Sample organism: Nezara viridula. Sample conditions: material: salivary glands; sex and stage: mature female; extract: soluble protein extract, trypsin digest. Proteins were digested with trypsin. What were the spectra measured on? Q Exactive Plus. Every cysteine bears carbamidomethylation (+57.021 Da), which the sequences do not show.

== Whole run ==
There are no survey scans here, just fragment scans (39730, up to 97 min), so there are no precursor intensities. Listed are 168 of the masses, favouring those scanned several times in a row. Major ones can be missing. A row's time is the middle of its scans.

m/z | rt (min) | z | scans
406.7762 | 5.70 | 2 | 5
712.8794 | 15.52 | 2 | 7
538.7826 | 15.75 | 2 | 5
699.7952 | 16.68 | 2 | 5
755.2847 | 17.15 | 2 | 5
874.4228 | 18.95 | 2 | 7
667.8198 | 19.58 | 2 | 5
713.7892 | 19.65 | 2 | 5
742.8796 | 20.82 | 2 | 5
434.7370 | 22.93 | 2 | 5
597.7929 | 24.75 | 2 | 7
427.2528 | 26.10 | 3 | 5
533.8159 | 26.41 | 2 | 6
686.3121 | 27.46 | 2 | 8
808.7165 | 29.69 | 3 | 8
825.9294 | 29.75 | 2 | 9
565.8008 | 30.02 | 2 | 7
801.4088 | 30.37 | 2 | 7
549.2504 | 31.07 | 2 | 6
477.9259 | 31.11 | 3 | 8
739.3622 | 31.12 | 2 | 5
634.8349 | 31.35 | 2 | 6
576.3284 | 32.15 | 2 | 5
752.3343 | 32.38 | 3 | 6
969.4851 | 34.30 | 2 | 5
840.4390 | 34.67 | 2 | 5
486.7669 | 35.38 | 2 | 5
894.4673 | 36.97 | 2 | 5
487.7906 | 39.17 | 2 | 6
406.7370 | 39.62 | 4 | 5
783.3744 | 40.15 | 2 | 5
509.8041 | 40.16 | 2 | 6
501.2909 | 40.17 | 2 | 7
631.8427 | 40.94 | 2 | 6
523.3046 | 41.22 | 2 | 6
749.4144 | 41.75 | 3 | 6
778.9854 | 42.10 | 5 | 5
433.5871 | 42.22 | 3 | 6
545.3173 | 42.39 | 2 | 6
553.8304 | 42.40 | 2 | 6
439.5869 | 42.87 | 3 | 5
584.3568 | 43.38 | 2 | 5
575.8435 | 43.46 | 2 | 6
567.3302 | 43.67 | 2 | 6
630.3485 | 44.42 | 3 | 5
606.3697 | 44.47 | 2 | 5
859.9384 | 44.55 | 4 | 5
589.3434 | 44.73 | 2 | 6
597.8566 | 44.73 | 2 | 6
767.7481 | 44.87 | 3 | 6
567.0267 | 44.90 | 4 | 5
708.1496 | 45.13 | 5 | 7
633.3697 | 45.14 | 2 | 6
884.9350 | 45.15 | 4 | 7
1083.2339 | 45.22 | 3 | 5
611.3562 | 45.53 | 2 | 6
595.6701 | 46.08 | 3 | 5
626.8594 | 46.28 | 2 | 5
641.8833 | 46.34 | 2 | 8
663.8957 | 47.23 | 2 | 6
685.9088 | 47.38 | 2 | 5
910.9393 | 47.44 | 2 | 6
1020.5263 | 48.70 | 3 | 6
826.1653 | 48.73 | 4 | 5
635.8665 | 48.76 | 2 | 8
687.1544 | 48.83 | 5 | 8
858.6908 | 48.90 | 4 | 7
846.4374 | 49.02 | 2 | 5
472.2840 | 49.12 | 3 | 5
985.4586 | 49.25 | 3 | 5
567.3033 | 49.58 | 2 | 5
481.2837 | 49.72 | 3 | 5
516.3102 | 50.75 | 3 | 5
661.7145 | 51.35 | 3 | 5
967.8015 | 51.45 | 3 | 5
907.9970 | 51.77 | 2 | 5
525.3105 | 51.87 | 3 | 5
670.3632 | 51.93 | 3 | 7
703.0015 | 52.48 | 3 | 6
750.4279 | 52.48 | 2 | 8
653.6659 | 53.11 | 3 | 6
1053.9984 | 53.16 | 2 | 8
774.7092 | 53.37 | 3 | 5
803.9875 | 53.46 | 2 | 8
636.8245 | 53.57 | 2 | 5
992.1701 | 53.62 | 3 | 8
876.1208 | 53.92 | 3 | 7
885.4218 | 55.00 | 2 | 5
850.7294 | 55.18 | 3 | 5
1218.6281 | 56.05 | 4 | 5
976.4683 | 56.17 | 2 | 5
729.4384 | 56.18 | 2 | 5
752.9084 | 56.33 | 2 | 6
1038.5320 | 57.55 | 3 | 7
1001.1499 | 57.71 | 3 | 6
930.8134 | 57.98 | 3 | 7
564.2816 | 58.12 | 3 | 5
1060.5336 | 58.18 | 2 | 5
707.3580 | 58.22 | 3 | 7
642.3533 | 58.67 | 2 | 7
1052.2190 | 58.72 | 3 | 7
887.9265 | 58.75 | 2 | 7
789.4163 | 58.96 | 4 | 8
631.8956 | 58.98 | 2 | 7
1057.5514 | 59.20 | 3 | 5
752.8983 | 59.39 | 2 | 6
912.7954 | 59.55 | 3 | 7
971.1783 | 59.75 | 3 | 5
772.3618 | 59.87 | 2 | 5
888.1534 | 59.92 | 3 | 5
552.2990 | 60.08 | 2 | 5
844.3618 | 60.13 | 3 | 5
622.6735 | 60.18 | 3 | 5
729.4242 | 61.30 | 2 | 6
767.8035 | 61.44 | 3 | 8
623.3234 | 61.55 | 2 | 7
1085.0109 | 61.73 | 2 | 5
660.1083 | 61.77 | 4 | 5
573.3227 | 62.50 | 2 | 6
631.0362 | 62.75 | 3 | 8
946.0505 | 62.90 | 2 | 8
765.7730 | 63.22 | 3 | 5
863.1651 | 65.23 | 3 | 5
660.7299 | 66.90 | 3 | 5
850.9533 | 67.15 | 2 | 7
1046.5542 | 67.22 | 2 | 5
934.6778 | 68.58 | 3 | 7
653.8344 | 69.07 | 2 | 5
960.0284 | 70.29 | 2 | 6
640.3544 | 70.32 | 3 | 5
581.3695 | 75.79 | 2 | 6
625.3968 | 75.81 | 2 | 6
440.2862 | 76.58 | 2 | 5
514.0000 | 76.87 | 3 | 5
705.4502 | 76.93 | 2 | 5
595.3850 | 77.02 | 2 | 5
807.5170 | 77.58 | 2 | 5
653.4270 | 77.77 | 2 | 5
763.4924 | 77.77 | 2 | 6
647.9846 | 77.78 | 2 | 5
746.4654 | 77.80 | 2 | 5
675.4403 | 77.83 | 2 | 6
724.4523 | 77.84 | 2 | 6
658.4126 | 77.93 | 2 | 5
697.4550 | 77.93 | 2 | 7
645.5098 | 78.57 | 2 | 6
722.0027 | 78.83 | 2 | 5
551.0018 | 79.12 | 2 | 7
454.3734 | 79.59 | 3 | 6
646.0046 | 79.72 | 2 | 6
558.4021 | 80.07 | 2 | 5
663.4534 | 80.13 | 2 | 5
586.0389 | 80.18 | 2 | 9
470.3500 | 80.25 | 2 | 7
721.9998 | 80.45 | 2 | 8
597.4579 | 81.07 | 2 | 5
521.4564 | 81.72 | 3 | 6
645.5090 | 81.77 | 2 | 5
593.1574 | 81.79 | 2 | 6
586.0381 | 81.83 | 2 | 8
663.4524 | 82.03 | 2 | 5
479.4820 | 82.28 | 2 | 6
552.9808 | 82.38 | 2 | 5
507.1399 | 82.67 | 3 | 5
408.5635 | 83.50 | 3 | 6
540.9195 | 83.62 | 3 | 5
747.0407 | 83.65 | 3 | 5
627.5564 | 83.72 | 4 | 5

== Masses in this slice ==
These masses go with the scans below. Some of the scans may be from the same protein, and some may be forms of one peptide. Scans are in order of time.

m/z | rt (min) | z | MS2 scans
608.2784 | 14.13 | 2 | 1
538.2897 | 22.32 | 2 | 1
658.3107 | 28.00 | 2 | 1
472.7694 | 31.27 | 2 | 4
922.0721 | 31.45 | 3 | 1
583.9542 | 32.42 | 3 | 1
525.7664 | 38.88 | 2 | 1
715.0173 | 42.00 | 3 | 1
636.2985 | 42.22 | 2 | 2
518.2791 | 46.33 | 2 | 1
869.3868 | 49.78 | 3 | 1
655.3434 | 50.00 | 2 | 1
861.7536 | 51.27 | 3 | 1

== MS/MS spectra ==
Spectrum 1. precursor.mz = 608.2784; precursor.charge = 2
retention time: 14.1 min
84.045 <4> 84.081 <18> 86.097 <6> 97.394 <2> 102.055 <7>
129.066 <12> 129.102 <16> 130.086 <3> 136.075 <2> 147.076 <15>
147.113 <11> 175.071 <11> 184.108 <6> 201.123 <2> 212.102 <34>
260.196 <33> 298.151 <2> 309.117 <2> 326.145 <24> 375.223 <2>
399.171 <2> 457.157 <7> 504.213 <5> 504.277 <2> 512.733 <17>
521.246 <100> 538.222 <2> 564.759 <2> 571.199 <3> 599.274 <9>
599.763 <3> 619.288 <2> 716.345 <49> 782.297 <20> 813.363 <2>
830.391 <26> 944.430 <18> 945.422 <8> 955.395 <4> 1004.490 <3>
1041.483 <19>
Top hit: SSPNNPDEDLK
Certainty: almost certain, 99%
Lower-ranked matches: none
Fragment annotation: 147.113 is y1, 260.196 is y2, 375.223 is y3, 619.288 is y5, 716.345 is y6, 830.391 is y7, 944.430 is y8, 1041.483 is y9, 521.246 is y9^2, 564.759 is y10^2, 175.071 is b2, 129.102 is y1-18, 130.086 is y1-17, 813.363 is y7-17, 512.733 is y9-17^2, 147.076 is a2, 599.274 is prec-18^2, 599.763 is prec-17^2, 184.108 is internal PN-28, 212.102 is internal PN, 326.145 is internal PNN, 457.157 is internal PDED, 538.222 is internal PNNPD, 84.045 is imm(E-18), 84.081 is imm(K-17), 86.097 is imm(L/I), 102.055 is imm(E)

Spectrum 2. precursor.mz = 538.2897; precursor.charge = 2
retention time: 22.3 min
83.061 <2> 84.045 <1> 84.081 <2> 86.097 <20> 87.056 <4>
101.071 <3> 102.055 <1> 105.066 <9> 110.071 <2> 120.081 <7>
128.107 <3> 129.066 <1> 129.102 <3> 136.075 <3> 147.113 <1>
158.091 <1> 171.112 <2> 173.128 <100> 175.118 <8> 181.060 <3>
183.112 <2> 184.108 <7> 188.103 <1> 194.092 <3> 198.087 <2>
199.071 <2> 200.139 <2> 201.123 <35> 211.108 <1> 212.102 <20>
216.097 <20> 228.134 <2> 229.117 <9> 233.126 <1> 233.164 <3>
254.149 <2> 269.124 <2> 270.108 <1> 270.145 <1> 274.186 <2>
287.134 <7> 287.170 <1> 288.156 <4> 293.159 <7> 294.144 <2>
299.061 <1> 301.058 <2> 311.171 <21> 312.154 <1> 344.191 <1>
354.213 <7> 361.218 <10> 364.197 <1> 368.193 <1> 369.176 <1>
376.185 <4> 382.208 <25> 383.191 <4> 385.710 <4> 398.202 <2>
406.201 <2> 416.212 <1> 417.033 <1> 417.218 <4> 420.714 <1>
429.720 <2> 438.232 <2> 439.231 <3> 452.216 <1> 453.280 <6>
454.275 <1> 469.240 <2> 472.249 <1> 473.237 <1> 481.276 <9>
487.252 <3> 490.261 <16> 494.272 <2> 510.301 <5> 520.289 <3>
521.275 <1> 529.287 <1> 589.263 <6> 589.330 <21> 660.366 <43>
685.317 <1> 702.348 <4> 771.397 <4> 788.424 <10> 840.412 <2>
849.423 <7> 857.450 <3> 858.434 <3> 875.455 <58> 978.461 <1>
Top hit: SISQAVESVR
Certainty: almost certain, 99%
Lower-ranked matches: none
Fragment annotation: 175.118 is y1, 274.186 is y2, 361.218 is y3, 490.261 is y4, 589.330 is y5, 660.366 is y6, 788.424 is y7, 875.455 is y8, 438.232 is y8^2, 201.123 is b2, 288.156 is b3, 416.212 is b4, 487.252 is b5, 158.091 is y1-17, 344.191 is y3-17, 472.249 is y4-18, 473.237 is y4-17, 771.397 is y7-17, 385.710 is y7-18^2, 857.450 is y8-18, 858.434 is y8-17, 429.720 is y8-17^2, 183.112 is b2-18, 270.145 is b3-18, 398.202 is b4-18, 469.240 is b5-18, 173.128 is a2, 529.287 is prec-18^2, 171.112 is internal AV, 188.103 is internal SQ-28, 198.087 is internal SQ-18, 216.097 is internal SQ, 269.124 is internal SQA-18, 287.134 is internal SQA, 84.045 is imm(E-18), 86.097 is imm(L/I), 101.071 is imm(Q), 102.055 is imm(E)
Likely interfering peptide: VEFIGDQNR [z=2] - 229.117 is b2, 376.185 is b3, 417.218 is y3, 702.348 is y6, 849.423 is y7, 978.461 is y8

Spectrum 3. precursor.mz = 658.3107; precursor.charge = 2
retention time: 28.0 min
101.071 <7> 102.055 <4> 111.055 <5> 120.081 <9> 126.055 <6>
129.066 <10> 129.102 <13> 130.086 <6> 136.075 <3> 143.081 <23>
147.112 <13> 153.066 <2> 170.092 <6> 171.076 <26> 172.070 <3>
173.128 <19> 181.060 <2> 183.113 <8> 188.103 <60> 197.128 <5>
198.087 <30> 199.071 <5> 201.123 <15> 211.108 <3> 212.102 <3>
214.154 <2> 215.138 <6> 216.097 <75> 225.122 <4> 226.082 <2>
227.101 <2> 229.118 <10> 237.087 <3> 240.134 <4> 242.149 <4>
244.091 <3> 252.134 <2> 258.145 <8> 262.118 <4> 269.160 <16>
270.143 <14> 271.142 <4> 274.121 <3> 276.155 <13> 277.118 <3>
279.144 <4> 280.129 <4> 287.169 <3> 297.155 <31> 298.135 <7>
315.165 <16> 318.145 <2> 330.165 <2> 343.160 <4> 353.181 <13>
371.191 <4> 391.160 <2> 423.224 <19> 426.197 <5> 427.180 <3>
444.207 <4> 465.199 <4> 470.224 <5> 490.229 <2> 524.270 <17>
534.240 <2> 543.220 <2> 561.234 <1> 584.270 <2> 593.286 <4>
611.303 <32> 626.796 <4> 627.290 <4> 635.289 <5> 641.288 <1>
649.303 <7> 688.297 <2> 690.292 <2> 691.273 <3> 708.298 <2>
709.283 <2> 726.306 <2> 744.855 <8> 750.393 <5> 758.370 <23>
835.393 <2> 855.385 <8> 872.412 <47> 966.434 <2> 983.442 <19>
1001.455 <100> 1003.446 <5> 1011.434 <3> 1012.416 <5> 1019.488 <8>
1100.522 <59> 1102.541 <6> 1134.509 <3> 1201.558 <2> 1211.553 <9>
Top hit: NTVENFSTFEK
Certainty: almost certain, 99%
Lower-ranked matches: none
Fragment annotation: 147.112 is y1, 276.155 is y2, 423.224 is y3, 524.270 is y4, 611.303 is y5, 758.370 is y6, 872.412 is y7, 1001.455 is y8, 1100.522 is y9, 216.097 is b2, 315.165 is b3, 444.207 is b4, 129.102 is y1-18, 130.086 is y1-17, 258.145 is y2-18, 593.286 is y5-18, 855.385 is y7-17, 983.442 is y8-18, 198.087 is b2-18, 199.071 is b2-17, 297.155 is b3-18, 298.135 is b3-17, 426.197 is b4-18, 427.180 is b4-17, 688.297 is b6-17, 188.103 is a2, 287.169 is a3, 649.303 is prec-18^2, 173.128 is internal TV-28, 183.113 is internal TV-18, 201.123 is internal TV, 211.108 is internal VE-18, 226.082 is internal EN-18, 229.118 is internal VE, 244.091 is internal EN, 262.118 is internal NF, 277.118 is internal FE, 330.165 is internal TVE, 343.160 is internal VEN, 391.160 is internal ENF, 465.199 is internal STFE, 490.229 is internal VENF, 102.055 is imm(E), 120.081 is imm(F)
Likely interfering peptide: ELQLPEKDPSSLTEEEK [z=3] - 371.191 is b3, 534.240 is y4, 635.289 is y5, 1019.488 is y9, 1134.509 is y10

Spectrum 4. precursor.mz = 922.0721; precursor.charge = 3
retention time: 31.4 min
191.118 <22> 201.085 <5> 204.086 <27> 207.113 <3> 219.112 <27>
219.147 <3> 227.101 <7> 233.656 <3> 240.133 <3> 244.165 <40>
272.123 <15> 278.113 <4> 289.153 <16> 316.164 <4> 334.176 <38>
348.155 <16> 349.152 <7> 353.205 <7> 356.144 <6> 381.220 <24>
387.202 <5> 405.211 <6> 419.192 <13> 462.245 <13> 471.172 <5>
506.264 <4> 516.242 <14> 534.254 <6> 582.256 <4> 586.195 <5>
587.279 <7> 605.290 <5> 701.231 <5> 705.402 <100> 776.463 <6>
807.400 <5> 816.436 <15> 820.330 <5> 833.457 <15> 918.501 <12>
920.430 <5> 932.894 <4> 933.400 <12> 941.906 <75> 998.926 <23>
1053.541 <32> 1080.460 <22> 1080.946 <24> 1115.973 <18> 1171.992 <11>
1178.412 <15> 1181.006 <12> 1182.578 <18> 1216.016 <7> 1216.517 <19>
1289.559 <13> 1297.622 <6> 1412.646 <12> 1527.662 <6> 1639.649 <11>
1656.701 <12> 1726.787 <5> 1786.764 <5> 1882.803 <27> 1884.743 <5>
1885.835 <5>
Top hit: SVFAEAYNPEEDDDEGYQPQVHPK
Certainty: almost certain, 99%
Lower-ranked matches: none
Fragment annotation: 244.165 is y2, 381.220 is y3, 191.118 is y3^2, 705.402 is y6, 353.205 is y6^2, 833.457 is y7, 1053.541 is y9, 1182.578 is y10, 1297.622 is y11, 1412.646 is y12, 1527.662 is y13, 1656.701 is y14, 1882.803 is y16, 941.906 is y16^2, 998.926 is y17^2, 1080.460 is y18^2, 1115.973 is y19^2, 1216.016 is y21^2, 1289.559 is y22^2, 334.176 is b3, 405.211 is b4, 534.254 is b5, 605.290 is b6, 816.436 is y7-17, 932.894 is y16-18^2, 933.400 is y16-17^2, 1171.992 is y20-17^2, 316.164 is b3-18, 387.202 is b4-18, 516.242 is b5-18, 587.279 is b6-18, 201.085 is internal AE, 219.112 is internal FA, 227.101 is internal PE, 272.123 is internal AEA, 278.113 is internal YN, 348.155 is internal FAE, 349.152 is internal AYN, 356.144 is internal PEE, 419.192 is internal FAEA, 462.245 is internal PQVH, 471.172 is internal PEED, 586.195 is internal PEEDD

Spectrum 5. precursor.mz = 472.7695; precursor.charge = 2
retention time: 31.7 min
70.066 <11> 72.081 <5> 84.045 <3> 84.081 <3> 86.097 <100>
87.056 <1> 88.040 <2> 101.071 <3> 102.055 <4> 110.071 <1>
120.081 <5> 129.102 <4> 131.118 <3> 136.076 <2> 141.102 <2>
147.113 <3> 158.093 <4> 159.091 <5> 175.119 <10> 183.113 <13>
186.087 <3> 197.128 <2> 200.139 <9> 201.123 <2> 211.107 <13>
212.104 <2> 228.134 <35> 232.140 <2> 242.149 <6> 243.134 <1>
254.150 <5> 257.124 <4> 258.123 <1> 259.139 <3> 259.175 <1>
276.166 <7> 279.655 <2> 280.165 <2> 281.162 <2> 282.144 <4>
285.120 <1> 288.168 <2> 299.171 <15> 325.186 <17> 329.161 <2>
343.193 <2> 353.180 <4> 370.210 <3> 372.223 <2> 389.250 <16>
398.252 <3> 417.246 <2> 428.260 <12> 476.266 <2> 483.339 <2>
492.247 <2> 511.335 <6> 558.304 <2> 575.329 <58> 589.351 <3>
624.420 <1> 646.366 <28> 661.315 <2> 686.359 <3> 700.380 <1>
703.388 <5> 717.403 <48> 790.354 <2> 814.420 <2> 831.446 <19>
Top hit: LNAAWLTR
Certainty: almost certain, 99%
Lower-ranked matches: none
Fragment annotation: 175.119 is y1, 276.166 is y2, 389.250 is y3, 575.329 is y4, 288.168 is y4^2, 646.366 is y5, 717.403 is y6, 831.446 is y7, 228.134 is b2, 299.171 is b3, 370.210 is b4, 158.093 is y1-17, 259.139 is y2-17, 372.223 is y3-17, 558.304 is y4-17, 279.655 is y4-17^2, 700.380 is y6-17, 814.420 is y7-17, 211.107 is b2-17, 281.162 is b3-18, 282.144 is b3-17, 353.180 is b4-17, 200.139 is a2, 186.087 is internal NA, 257.124 is internal NAA, 258.123 is internal AW, 329.161 is internal AAW, 86.097 is imm(L/I), 87.056 is imm(N), 159.091 is imm(W)

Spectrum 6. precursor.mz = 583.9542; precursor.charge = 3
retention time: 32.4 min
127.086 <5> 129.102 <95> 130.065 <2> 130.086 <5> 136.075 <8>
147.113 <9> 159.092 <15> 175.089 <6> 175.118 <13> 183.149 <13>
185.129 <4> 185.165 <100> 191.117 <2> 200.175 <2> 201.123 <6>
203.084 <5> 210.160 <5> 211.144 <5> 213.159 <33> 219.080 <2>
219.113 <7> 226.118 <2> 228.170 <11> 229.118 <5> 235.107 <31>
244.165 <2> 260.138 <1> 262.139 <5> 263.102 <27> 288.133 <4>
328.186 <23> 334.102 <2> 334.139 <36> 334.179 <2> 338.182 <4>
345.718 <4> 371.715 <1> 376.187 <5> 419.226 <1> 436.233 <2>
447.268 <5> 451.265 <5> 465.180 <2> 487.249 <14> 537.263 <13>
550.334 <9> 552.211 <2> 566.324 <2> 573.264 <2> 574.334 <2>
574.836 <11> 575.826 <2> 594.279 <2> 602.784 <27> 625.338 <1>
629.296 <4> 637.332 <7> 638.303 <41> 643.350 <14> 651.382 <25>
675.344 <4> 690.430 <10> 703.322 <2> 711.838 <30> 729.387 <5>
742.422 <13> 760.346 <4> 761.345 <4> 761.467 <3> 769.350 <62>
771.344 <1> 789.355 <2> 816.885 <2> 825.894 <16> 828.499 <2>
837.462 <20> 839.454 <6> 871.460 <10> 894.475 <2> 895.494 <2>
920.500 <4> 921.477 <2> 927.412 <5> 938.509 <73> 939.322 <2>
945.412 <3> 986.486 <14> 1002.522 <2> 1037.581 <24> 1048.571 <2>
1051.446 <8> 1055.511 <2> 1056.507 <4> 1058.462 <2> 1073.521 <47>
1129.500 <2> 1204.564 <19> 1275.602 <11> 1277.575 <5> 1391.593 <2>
Top hit: VLDFAMSDEVRPQDK
Certainty: almost certain, 99%
Lower-ranked matches: none
Fragment annotation: 147.113 is y1, 262.139 is y2, 487.249 is y4, 643.350 is y5, 742.422 is y6, 371.715 is y6^2, 871.460 is y7, 436.233 is y7^2, 986.486 is y8, 1073.521 is y9, 537.263 is y9^2, 1204.564 is y10, 602.784 is y10^2, 1275.602 is y11, 638.303 is y11^2, 711.838 is y12^2, 769.350 is y13^2, 825.894 is y14^2, 213.159 is b2, 328.186 is b3, 129.102 is y1-18, 130.086 is y1-17, 625.338 is y5-18, 1055.511 is y9-18, 629.296 is y11-18^2, 703.322 is y12-17^2, 760.346 is y13-18^2, 816.885 is y14-18^2, 185.165 is a2, 175.089 is internal AM-28, 191.117 is internal FA-28, 201.123 is internal LD-28, 203.084 is internal AM, 219.080 is internal MS, 219.113 is internal FA, 226.118 is internal PQ, 229.118 is internal LD, 235.107 is internal DF-28, 263.102 is internal DF, 334.139 is internal DFA, 376.187 is internal LDF, 465.180 is internal DFAM
Likely interfering peptide: KVTWTVLYR [z=2] - 175.118 is y1, 228.170 is b2, 338.182 is y2, 451.265 is y3, 550.334 is y4, 651.382 is y5, 828.499 is b7, 837.462 is y6, 938.509 is y7, 1037.581 is y8

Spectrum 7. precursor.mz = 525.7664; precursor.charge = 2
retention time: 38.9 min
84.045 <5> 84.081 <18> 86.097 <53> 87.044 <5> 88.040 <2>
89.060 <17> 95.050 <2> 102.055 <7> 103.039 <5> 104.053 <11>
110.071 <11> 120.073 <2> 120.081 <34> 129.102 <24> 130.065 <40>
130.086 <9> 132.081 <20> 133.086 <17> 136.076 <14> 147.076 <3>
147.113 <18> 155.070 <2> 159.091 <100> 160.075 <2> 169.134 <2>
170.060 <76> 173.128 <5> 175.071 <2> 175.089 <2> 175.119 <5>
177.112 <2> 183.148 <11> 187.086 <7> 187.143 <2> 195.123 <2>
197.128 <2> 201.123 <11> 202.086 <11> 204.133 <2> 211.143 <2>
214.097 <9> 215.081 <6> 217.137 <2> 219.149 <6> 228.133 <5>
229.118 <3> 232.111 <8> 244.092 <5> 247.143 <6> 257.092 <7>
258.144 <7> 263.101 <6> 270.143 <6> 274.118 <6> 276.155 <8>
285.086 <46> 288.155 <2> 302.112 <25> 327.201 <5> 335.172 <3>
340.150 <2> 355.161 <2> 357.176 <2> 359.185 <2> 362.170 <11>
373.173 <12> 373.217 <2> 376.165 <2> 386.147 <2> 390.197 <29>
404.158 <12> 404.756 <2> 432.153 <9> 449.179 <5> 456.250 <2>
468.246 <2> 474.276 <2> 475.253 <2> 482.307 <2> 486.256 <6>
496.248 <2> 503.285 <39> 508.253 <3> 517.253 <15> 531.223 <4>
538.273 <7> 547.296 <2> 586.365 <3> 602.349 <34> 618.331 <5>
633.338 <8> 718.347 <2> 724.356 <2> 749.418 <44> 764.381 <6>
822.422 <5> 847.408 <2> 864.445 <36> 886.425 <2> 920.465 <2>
Top hit: WDFVLNEK
Certainty: almost certain, 99%
Lower-ranked matches: none
Fragment annotation: 147.113 is y1, 276.155 is y2, 390.197 is y3, 503.285 is y4, 602.349 is y5, 749.418 is y6, 864.445 is y7, 302.112 is b2, 449.179 is b3, 129.102 is y1-18, 130.086 is y1-17, 258.144 is y2-18, 373.173 is y3-17, 486.256 is y4-17, 274.118 is a2, 517.253 is prec-17^2, 219.149 is internal FV-28, 228.133 is internal LN, 244.092 is internal NE, 247.143 is internal FV, 263.101 is internal DF, 327.201 is internal VLN, 357.176 is internal LNE, 362.170 is internal DFV, 475.253 is internal DFVL, 84.045 is imm(E-18), 84.081 is imm(K-17), 86.097 is imm(L/I), 88.040 is imm(D), 102.055 is imm(E), 120.081 is imm(F), 159.091 is imm(W)

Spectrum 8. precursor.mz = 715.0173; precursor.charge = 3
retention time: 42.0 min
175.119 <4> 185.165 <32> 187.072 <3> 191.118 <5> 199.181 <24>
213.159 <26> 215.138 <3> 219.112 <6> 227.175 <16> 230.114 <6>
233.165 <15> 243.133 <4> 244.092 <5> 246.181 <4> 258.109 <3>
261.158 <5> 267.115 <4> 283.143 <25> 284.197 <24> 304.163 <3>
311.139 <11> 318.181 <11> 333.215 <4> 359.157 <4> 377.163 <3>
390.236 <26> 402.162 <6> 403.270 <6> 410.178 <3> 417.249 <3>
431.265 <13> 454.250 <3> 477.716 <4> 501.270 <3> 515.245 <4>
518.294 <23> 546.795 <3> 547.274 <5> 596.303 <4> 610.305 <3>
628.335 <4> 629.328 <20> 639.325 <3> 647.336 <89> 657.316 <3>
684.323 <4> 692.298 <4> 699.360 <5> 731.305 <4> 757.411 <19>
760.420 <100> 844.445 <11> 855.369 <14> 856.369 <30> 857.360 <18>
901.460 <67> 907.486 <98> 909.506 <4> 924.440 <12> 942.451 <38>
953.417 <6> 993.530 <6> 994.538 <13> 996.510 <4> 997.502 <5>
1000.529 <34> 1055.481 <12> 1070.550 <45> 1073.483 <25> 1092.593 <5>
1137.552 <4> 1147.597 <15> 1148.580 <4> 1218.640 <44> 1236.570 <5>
Top hit: IITQGDAADGMYFIEQGSVK
Certainty: almost certain, 99%
Lower-ranked matches: none
Fragment annotation: 246.181 is y2, 333.215 is y3, 390.236 is y4, 518.294 is y5, 647.336 is y6, 760.420 is y7, 907.486 is y8, 454.250 is y8^2, 1070.550 is y9, 227.175 is b2, 628.335 is b6, 699.360 is b7, 942.451 is b10, 1073.483 is b11, 1236.570 is b12, 501.270 is y5-17, 629.328 is y6-18, 924.440 is b10-18, 1055.481 is b11-18, 199.181 is a2, 187.072 is internal DA, 215.138 is internal IT, 230.114 is internal TQ, 233.165 is internal FI-28, 243.133 is internal IE, 244.092 is internal GDA, 258.109 is internal EQ, 261.158 is internal FI, 283.143 is internal YF-28, 311.139 is internal YF, 402.162 is internal TQGD

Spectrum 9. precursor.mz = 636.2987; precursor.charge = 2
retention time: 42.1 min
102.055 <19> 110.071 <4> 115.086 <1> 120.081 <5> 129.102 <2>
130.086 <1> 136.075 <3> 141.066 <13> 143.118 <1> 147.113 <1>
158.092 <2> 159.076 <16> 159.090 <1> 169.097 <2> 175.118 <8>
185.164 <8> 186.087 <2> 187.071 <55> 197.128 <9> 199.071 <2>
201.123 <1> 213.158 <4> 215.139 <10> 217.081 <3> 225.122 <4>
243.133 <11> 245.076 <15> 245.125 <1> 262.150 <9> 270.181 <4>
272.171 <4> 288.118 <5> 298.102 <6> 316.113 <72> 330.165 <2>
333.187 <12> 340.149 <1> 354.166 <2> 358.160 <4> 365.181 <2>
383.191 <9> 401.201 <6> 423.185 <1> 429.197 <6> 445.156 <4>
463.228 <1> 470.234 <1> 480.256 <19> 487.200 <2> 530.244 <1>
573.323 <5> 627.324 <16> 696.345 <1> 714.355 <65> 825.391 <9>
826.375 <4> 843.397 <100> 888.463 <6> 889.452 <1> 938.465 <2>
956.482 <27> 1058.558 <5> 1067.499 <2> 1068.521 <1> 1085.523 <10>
Top hit: ADEIESFFASR
Certainty: almost certain, 99%
Lower-ranked matches: none
Fragment annotation: 175.118 is y1, 262.150 is y2, 333.187 is y3, 480.256 is y4, 627.324 is y5, 714.355 is y6, 843.397 is y7, 956.482 is y8, 1085.523 is y9, 187.071 is b2, 316.113 is b3, 429.197 is b4, 158.092 is y1-17, 245.125 is y2-17, 463.228 is y4-17, 696.345 is y6-18, 825.391 is y7-18, 826.375 is y7-17, 938.465 is y8-18, 470.234 is y8-17^2, 298.102 is b3-18, 159.076 is a2, 288.118 is a3, 401.201 is a4, 199.071 is internal ES-18, 215.139 is internal EI-28, 217.081 is internal ES, 225.122 is internal EI-18, 243.133 is internal EI, 245.076 is internal DE, 330.165 is internal IES, 340.149 is internal DEI-18, 358.160 is internal DEI, 487.200 is internal DEIE, 102.055 is imm(E), 120.081 is imm(F)

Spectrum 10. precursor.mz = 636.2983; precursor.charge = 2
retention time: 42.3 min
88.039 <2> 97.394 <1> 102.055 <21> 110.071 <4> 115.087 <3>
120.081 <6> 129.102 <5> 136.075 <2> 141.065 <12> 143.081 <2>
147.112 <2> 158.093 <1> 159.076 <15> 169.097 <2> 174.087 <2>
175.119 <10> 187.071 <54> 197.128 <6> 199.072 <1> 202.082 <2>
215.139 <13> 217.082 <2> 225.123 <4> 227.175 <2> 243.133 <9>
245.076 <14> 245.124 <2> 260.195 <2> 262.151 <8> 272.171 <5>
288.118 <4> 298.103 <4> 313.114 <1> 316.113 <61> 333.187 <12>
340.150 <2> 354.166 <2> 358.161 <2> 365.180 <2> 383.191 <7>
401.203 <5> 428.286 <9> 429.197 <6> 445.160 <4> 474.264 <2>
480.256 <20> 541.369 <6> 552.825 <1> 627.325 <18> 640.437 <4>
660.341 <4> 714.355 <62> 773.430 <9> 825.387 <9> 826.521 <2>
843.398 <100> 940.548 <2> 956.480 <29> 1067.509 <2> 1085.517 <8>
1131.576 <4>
Same precursor as scan 9 and at about the same time. The peaks in common include scan 9's y2, y3, y4, y5, y6, y7, y8 and y9.
Top hit: ADEIESFFASR
Certainty: almost certain, 99%
Lower-ranked matches: none
Fragment annotation: 175.119 is y1, 262.151 is y2, 333.187 is y3, 480.256 is y4, 627.325 is y5, 714.355 is y6, 843.398 is y7, 956.480 is y8, 1085.517 is y9, 187.071 is b2, 316.113 is b3, 429.197 is b4, 158.093 is y1-17, 245.124 is y2-17, 825.387 is y7-18, 1067.509 is y9-18, 298.103 is b3-18, 159.076 is a2, 288.118 is a3, 401.203 is a4, 199.072 is internal ES-18, 215.139 is internal EI-28, 217.082 is internal ES, 225.123 is internal EI-18, 243.133 is internal EI, 245.076 is internal DE, 340.150 is internal DEI-18, 358.161 is internal DEI, 88.039 is imm(D), 102.055 is imm(E), 120.081 is imm(F)

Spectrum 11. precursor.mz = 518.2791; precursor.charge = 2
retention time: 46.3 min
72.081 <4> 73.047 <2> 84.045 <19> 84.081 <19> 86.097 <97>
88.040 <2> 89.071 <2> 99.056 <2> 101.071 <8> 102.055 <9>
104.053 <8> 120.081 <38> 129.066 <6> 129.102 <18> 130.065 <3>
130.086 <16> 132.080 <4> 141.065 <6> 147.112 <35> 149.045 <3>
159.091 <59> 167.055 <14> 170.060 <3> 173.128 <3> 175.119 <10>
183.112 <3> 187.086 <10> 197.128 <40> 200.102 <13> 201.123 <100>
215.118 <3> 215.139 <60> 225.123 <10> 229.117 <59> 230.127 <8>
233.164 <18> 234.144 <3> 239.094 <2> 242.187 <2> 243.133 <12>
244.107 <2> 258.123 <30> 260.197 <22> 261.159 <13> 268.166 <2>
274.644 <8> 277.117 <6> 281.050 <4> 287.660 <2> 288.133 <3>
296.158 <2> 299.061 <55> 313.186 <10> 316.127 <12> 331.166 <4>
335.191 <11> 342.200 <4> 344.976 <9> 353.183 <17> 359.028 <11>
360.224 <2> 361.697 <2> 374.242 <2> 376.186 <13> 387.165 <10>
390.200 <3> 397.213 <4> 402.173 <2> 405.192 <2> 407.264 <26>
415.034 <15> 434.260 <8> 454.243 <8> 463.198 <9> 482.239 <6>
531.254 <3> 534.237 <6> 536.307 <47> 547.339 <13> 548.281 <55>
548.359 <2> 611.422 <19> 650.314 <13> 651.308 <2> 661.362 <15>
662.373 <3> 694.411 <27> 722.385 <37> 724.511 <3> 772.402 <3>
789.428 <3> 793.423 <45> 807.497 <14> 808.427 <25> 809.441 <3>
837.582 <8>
Top hit: ELAWEFLK
Certainty: almost certain, 99%
Lower-ranked matches: none
Fragment annotation: 147.112 is y1, 260.197 is y2, 407.264 is y3, 536.307 is y4, 722.385 is y5, 361.697 is y5^2, 793.423 is y6, 397.213 is y6^2, 243.133 is b2, 129.102 is y1-18, 130.086 is y1-17, 242.187 is y2-18, 353.183 is y5-17^2, 225.123 is b2-18, 296.158 is b3-18, 482.239 is b4-18, 102.055 is a1, 215.139 is a2, 387.165 is internal AWE, 390.200 is internal EFL, 463.198 is internal WEF, 534.237 is internal AWEF, 84.045 is imm(E-18), 84.081 is imm(K-17), 86.097 is imm(L/I), 120.081 is imm(F), 159.091 is imm(W)

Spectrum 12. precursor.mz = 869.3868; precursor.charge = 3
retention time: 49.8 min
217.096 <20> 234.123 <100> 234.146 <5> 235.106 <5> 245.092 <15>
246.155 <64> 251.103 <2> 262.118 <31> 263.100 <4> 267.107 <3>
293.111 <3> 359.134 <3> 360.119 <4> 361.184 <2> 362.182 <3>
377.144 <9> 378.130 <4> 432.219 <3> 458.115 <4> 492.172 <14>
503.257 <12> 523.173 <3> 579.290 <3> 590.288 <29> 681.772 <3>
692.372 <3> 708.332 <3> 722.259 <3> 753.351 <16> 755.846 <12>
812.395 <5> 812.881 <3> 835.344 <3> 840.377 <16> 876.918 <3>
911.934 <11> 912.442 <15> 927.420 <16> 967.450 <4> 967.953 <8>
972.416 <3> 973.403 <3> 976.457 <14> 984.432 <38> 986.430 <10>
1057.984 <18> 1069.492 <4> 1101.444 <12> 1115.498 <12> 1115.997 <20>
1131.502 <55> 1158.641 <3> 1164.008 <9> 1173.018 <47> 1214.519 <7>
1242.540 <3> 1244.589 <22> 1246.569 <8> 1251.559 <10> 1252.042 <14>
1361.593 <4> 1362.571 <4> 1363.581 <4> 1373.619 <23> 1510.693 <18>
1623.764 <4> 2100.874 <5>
Top hit: NFDDYEAQLHEIFGSSYSAADAR
Certainty: almost certain, 99%
Lower-ranked matches: none
Fragment annotation: 246.155 is y2, 361.184 is y3, 432.219 is y4, 503.257 is y5, 590.288 is y6, 753.351 is y7, 840.377 is y8, 927.420 is y9, 984.432 is y10, 1131.502 is y11, 1244.589 is y12, 1373.619 is y13, 1510.693 is y14, 755.846 is y14^2, 1623.764 is y15, 812.395 is y15^2, 911.934 is y17^2, 976.457 is y18^2, 1057.984 is y19^2, 1115.498 is y20^2, 1173.018 is y21^2, 1246.569 is y22^2, 262.118 is b2, 377.144 is b3, 492.172 is b4, 1362.571 is b11, 681.772 is b11^2, 967.450 is y18-18^2, 967.953 is y18-17^2, 1164.008 is y21-18^2, 245.092 is b2-17, 359.134 is b3-18, 360.119 is b3-17, 234.123 is a2, 235.106 is internal FD-28, 251.103 is internal SY, 263.100 is internal FD, 267.107 is internal HE, 293.111 is internal YE, 378.130 is internal FDD, 912.442 is y17^2 M+1, 1115.997 is y20^2 M+1, 1363.581 is b11 M+1

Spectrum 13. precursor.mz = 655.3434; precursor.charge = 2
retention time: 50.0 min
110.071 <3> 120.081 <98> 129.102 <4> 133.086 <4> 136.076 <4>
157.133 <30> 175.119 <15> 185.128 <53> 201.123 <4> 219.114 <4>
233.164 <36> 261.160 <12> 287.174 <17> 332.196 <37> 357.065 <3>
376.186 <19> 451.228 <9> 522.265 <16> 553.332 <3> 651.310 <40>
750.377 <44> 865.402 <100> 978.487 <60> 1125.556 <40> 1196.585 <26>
Top hit: IAFLDVEAFER
Certainty: almost certain, 99%
Lower-ranked matches: none
Fragment annotation: 175.119 is y1, 451.228 is y3, 522.265 is y4, 651.310 is y5, 750.377 is y6, 865.402 is y7, 978.487 is y8, 1125.556 is y9, 1196.585 is y10, 185.128 is b2, 332.196 is b3, 157.133 is a2, 219.114 is internal AF, 233.164 is internal FL-28, 261.160 is internal FL, 376.186 is internal FLD, 120.081 is imm(F)

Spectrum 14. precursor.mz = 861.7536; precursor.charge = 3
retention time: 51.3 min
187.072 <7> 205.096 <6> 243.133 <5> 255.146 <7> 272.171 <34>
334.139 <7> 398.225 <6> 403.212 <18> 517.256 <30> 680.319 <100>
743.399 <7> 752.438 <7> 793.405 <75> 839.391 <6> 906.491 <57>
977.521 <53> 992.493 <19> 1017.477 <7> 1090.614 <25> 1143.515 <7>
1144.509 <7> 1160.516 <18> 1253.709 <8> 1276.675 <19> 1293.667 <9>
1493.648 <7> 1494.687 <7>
Top hit: LIHTYNNCGSFGELALLYNMPR
Certainty: highly likely, 90%
Lower-ranked matches: none
Fragment annotation: 272.171 is y2, 403.212 is y3, 517.256 is y4, 680.319 is y5, 793.405 is y6, 906.491 is y7, 977.521 is y8, 1090.614 is y9, 1276.675 is y11, 1160.516 is b10, 1493.648 is b13, 839.391 is b15^2, 255.146 is y2-17, 187.072 is internal GE, 205.096 is internal FG, 243.133 is internal EL, 334.139 is internal FGE

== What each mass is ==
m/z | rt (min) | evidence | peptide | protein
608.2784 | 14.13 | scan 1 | SSPNNPDEDLK | Transmembrane protein 87A (A0A9P0HT05)
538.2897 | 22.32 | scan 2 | SISQAVESVR | Aminopeptidase (A0A9P0MPH8)
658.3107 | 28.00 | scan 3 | NTVENFSTFEK | Aminopeptidase (A0A9P0MPH8)
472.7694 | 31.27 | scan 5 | LNAAWLTR | Aminopeptidase (A0A9P0MPH8)
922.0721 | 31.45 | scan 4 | SVFAEAYNPEEDDDEGYQPQVHPK | cAMP-dependent protein kinase type II regulatory subunit (A0A9P0EDM2)
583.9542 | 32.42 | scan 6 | VLDFAMSDEVRPQDK | Aminopeptidase (A0A9P0MPH8)
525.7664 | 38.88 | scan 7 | WDFVLNEK | Transmembrane protein 87A (A0A9P0HT05)
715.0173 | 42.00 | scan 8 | IITQGDAADGMYFIEQGSVK | cAMP-dependent protein kinase type II regulatory subunit (A0A9P0EDM2)
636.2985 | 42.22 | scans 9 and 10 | ADEIESFFASR | Aminopeptidase (A0A9P0MPH8)
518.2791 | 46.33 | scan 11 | ELAWEFLK | Aminopeptidase (A0A9P0MPH8)
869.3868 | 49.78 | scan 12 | NFDDYEAQLHEIFGSSYSAADAR | cAMP-dependent protein kinase type II regulatory subunit (A0A9P0EDM2)
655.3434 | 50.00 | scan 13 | IAFLDVEAFER | cAMP-dependent protein kinase type II regulatory subunit (A0A9P0EDM2)
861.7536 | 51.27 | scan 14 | LIHTYNNCGSFGELALLYNMPR | cAMP-dependent protein kinase type II regulatory subunit (A0A9P0EDM2)

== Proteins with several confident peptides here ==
- Scans 1 and 7: 2 peptides of Transmembrane protein 87A (NEZAVI_LOCUS14964, A0A9P0HT05). These scans cover residues 27-34 and 496-506 of its 541 residues.
- Scans 2, 3, 5, 6, 9, 10 and 11: 6 peptides of Aminopeptidase (NEZAVI_LOCUS7688, A0A9P0MPH8). These scans cover residues 834-848, 863-870, 892-913 and 921-938 of its 951 residues.
- Scans 4, 8, 12, 13 and 14: 5 peptides of cAMP-dependent protein kinase type II regulatory subunit (NEZAVI_LOCUS3738, A0A9P0EDM2). These scans cover residues 85-108, 183-204, 275-294, 339-349 and 361-383 of its 384 residues.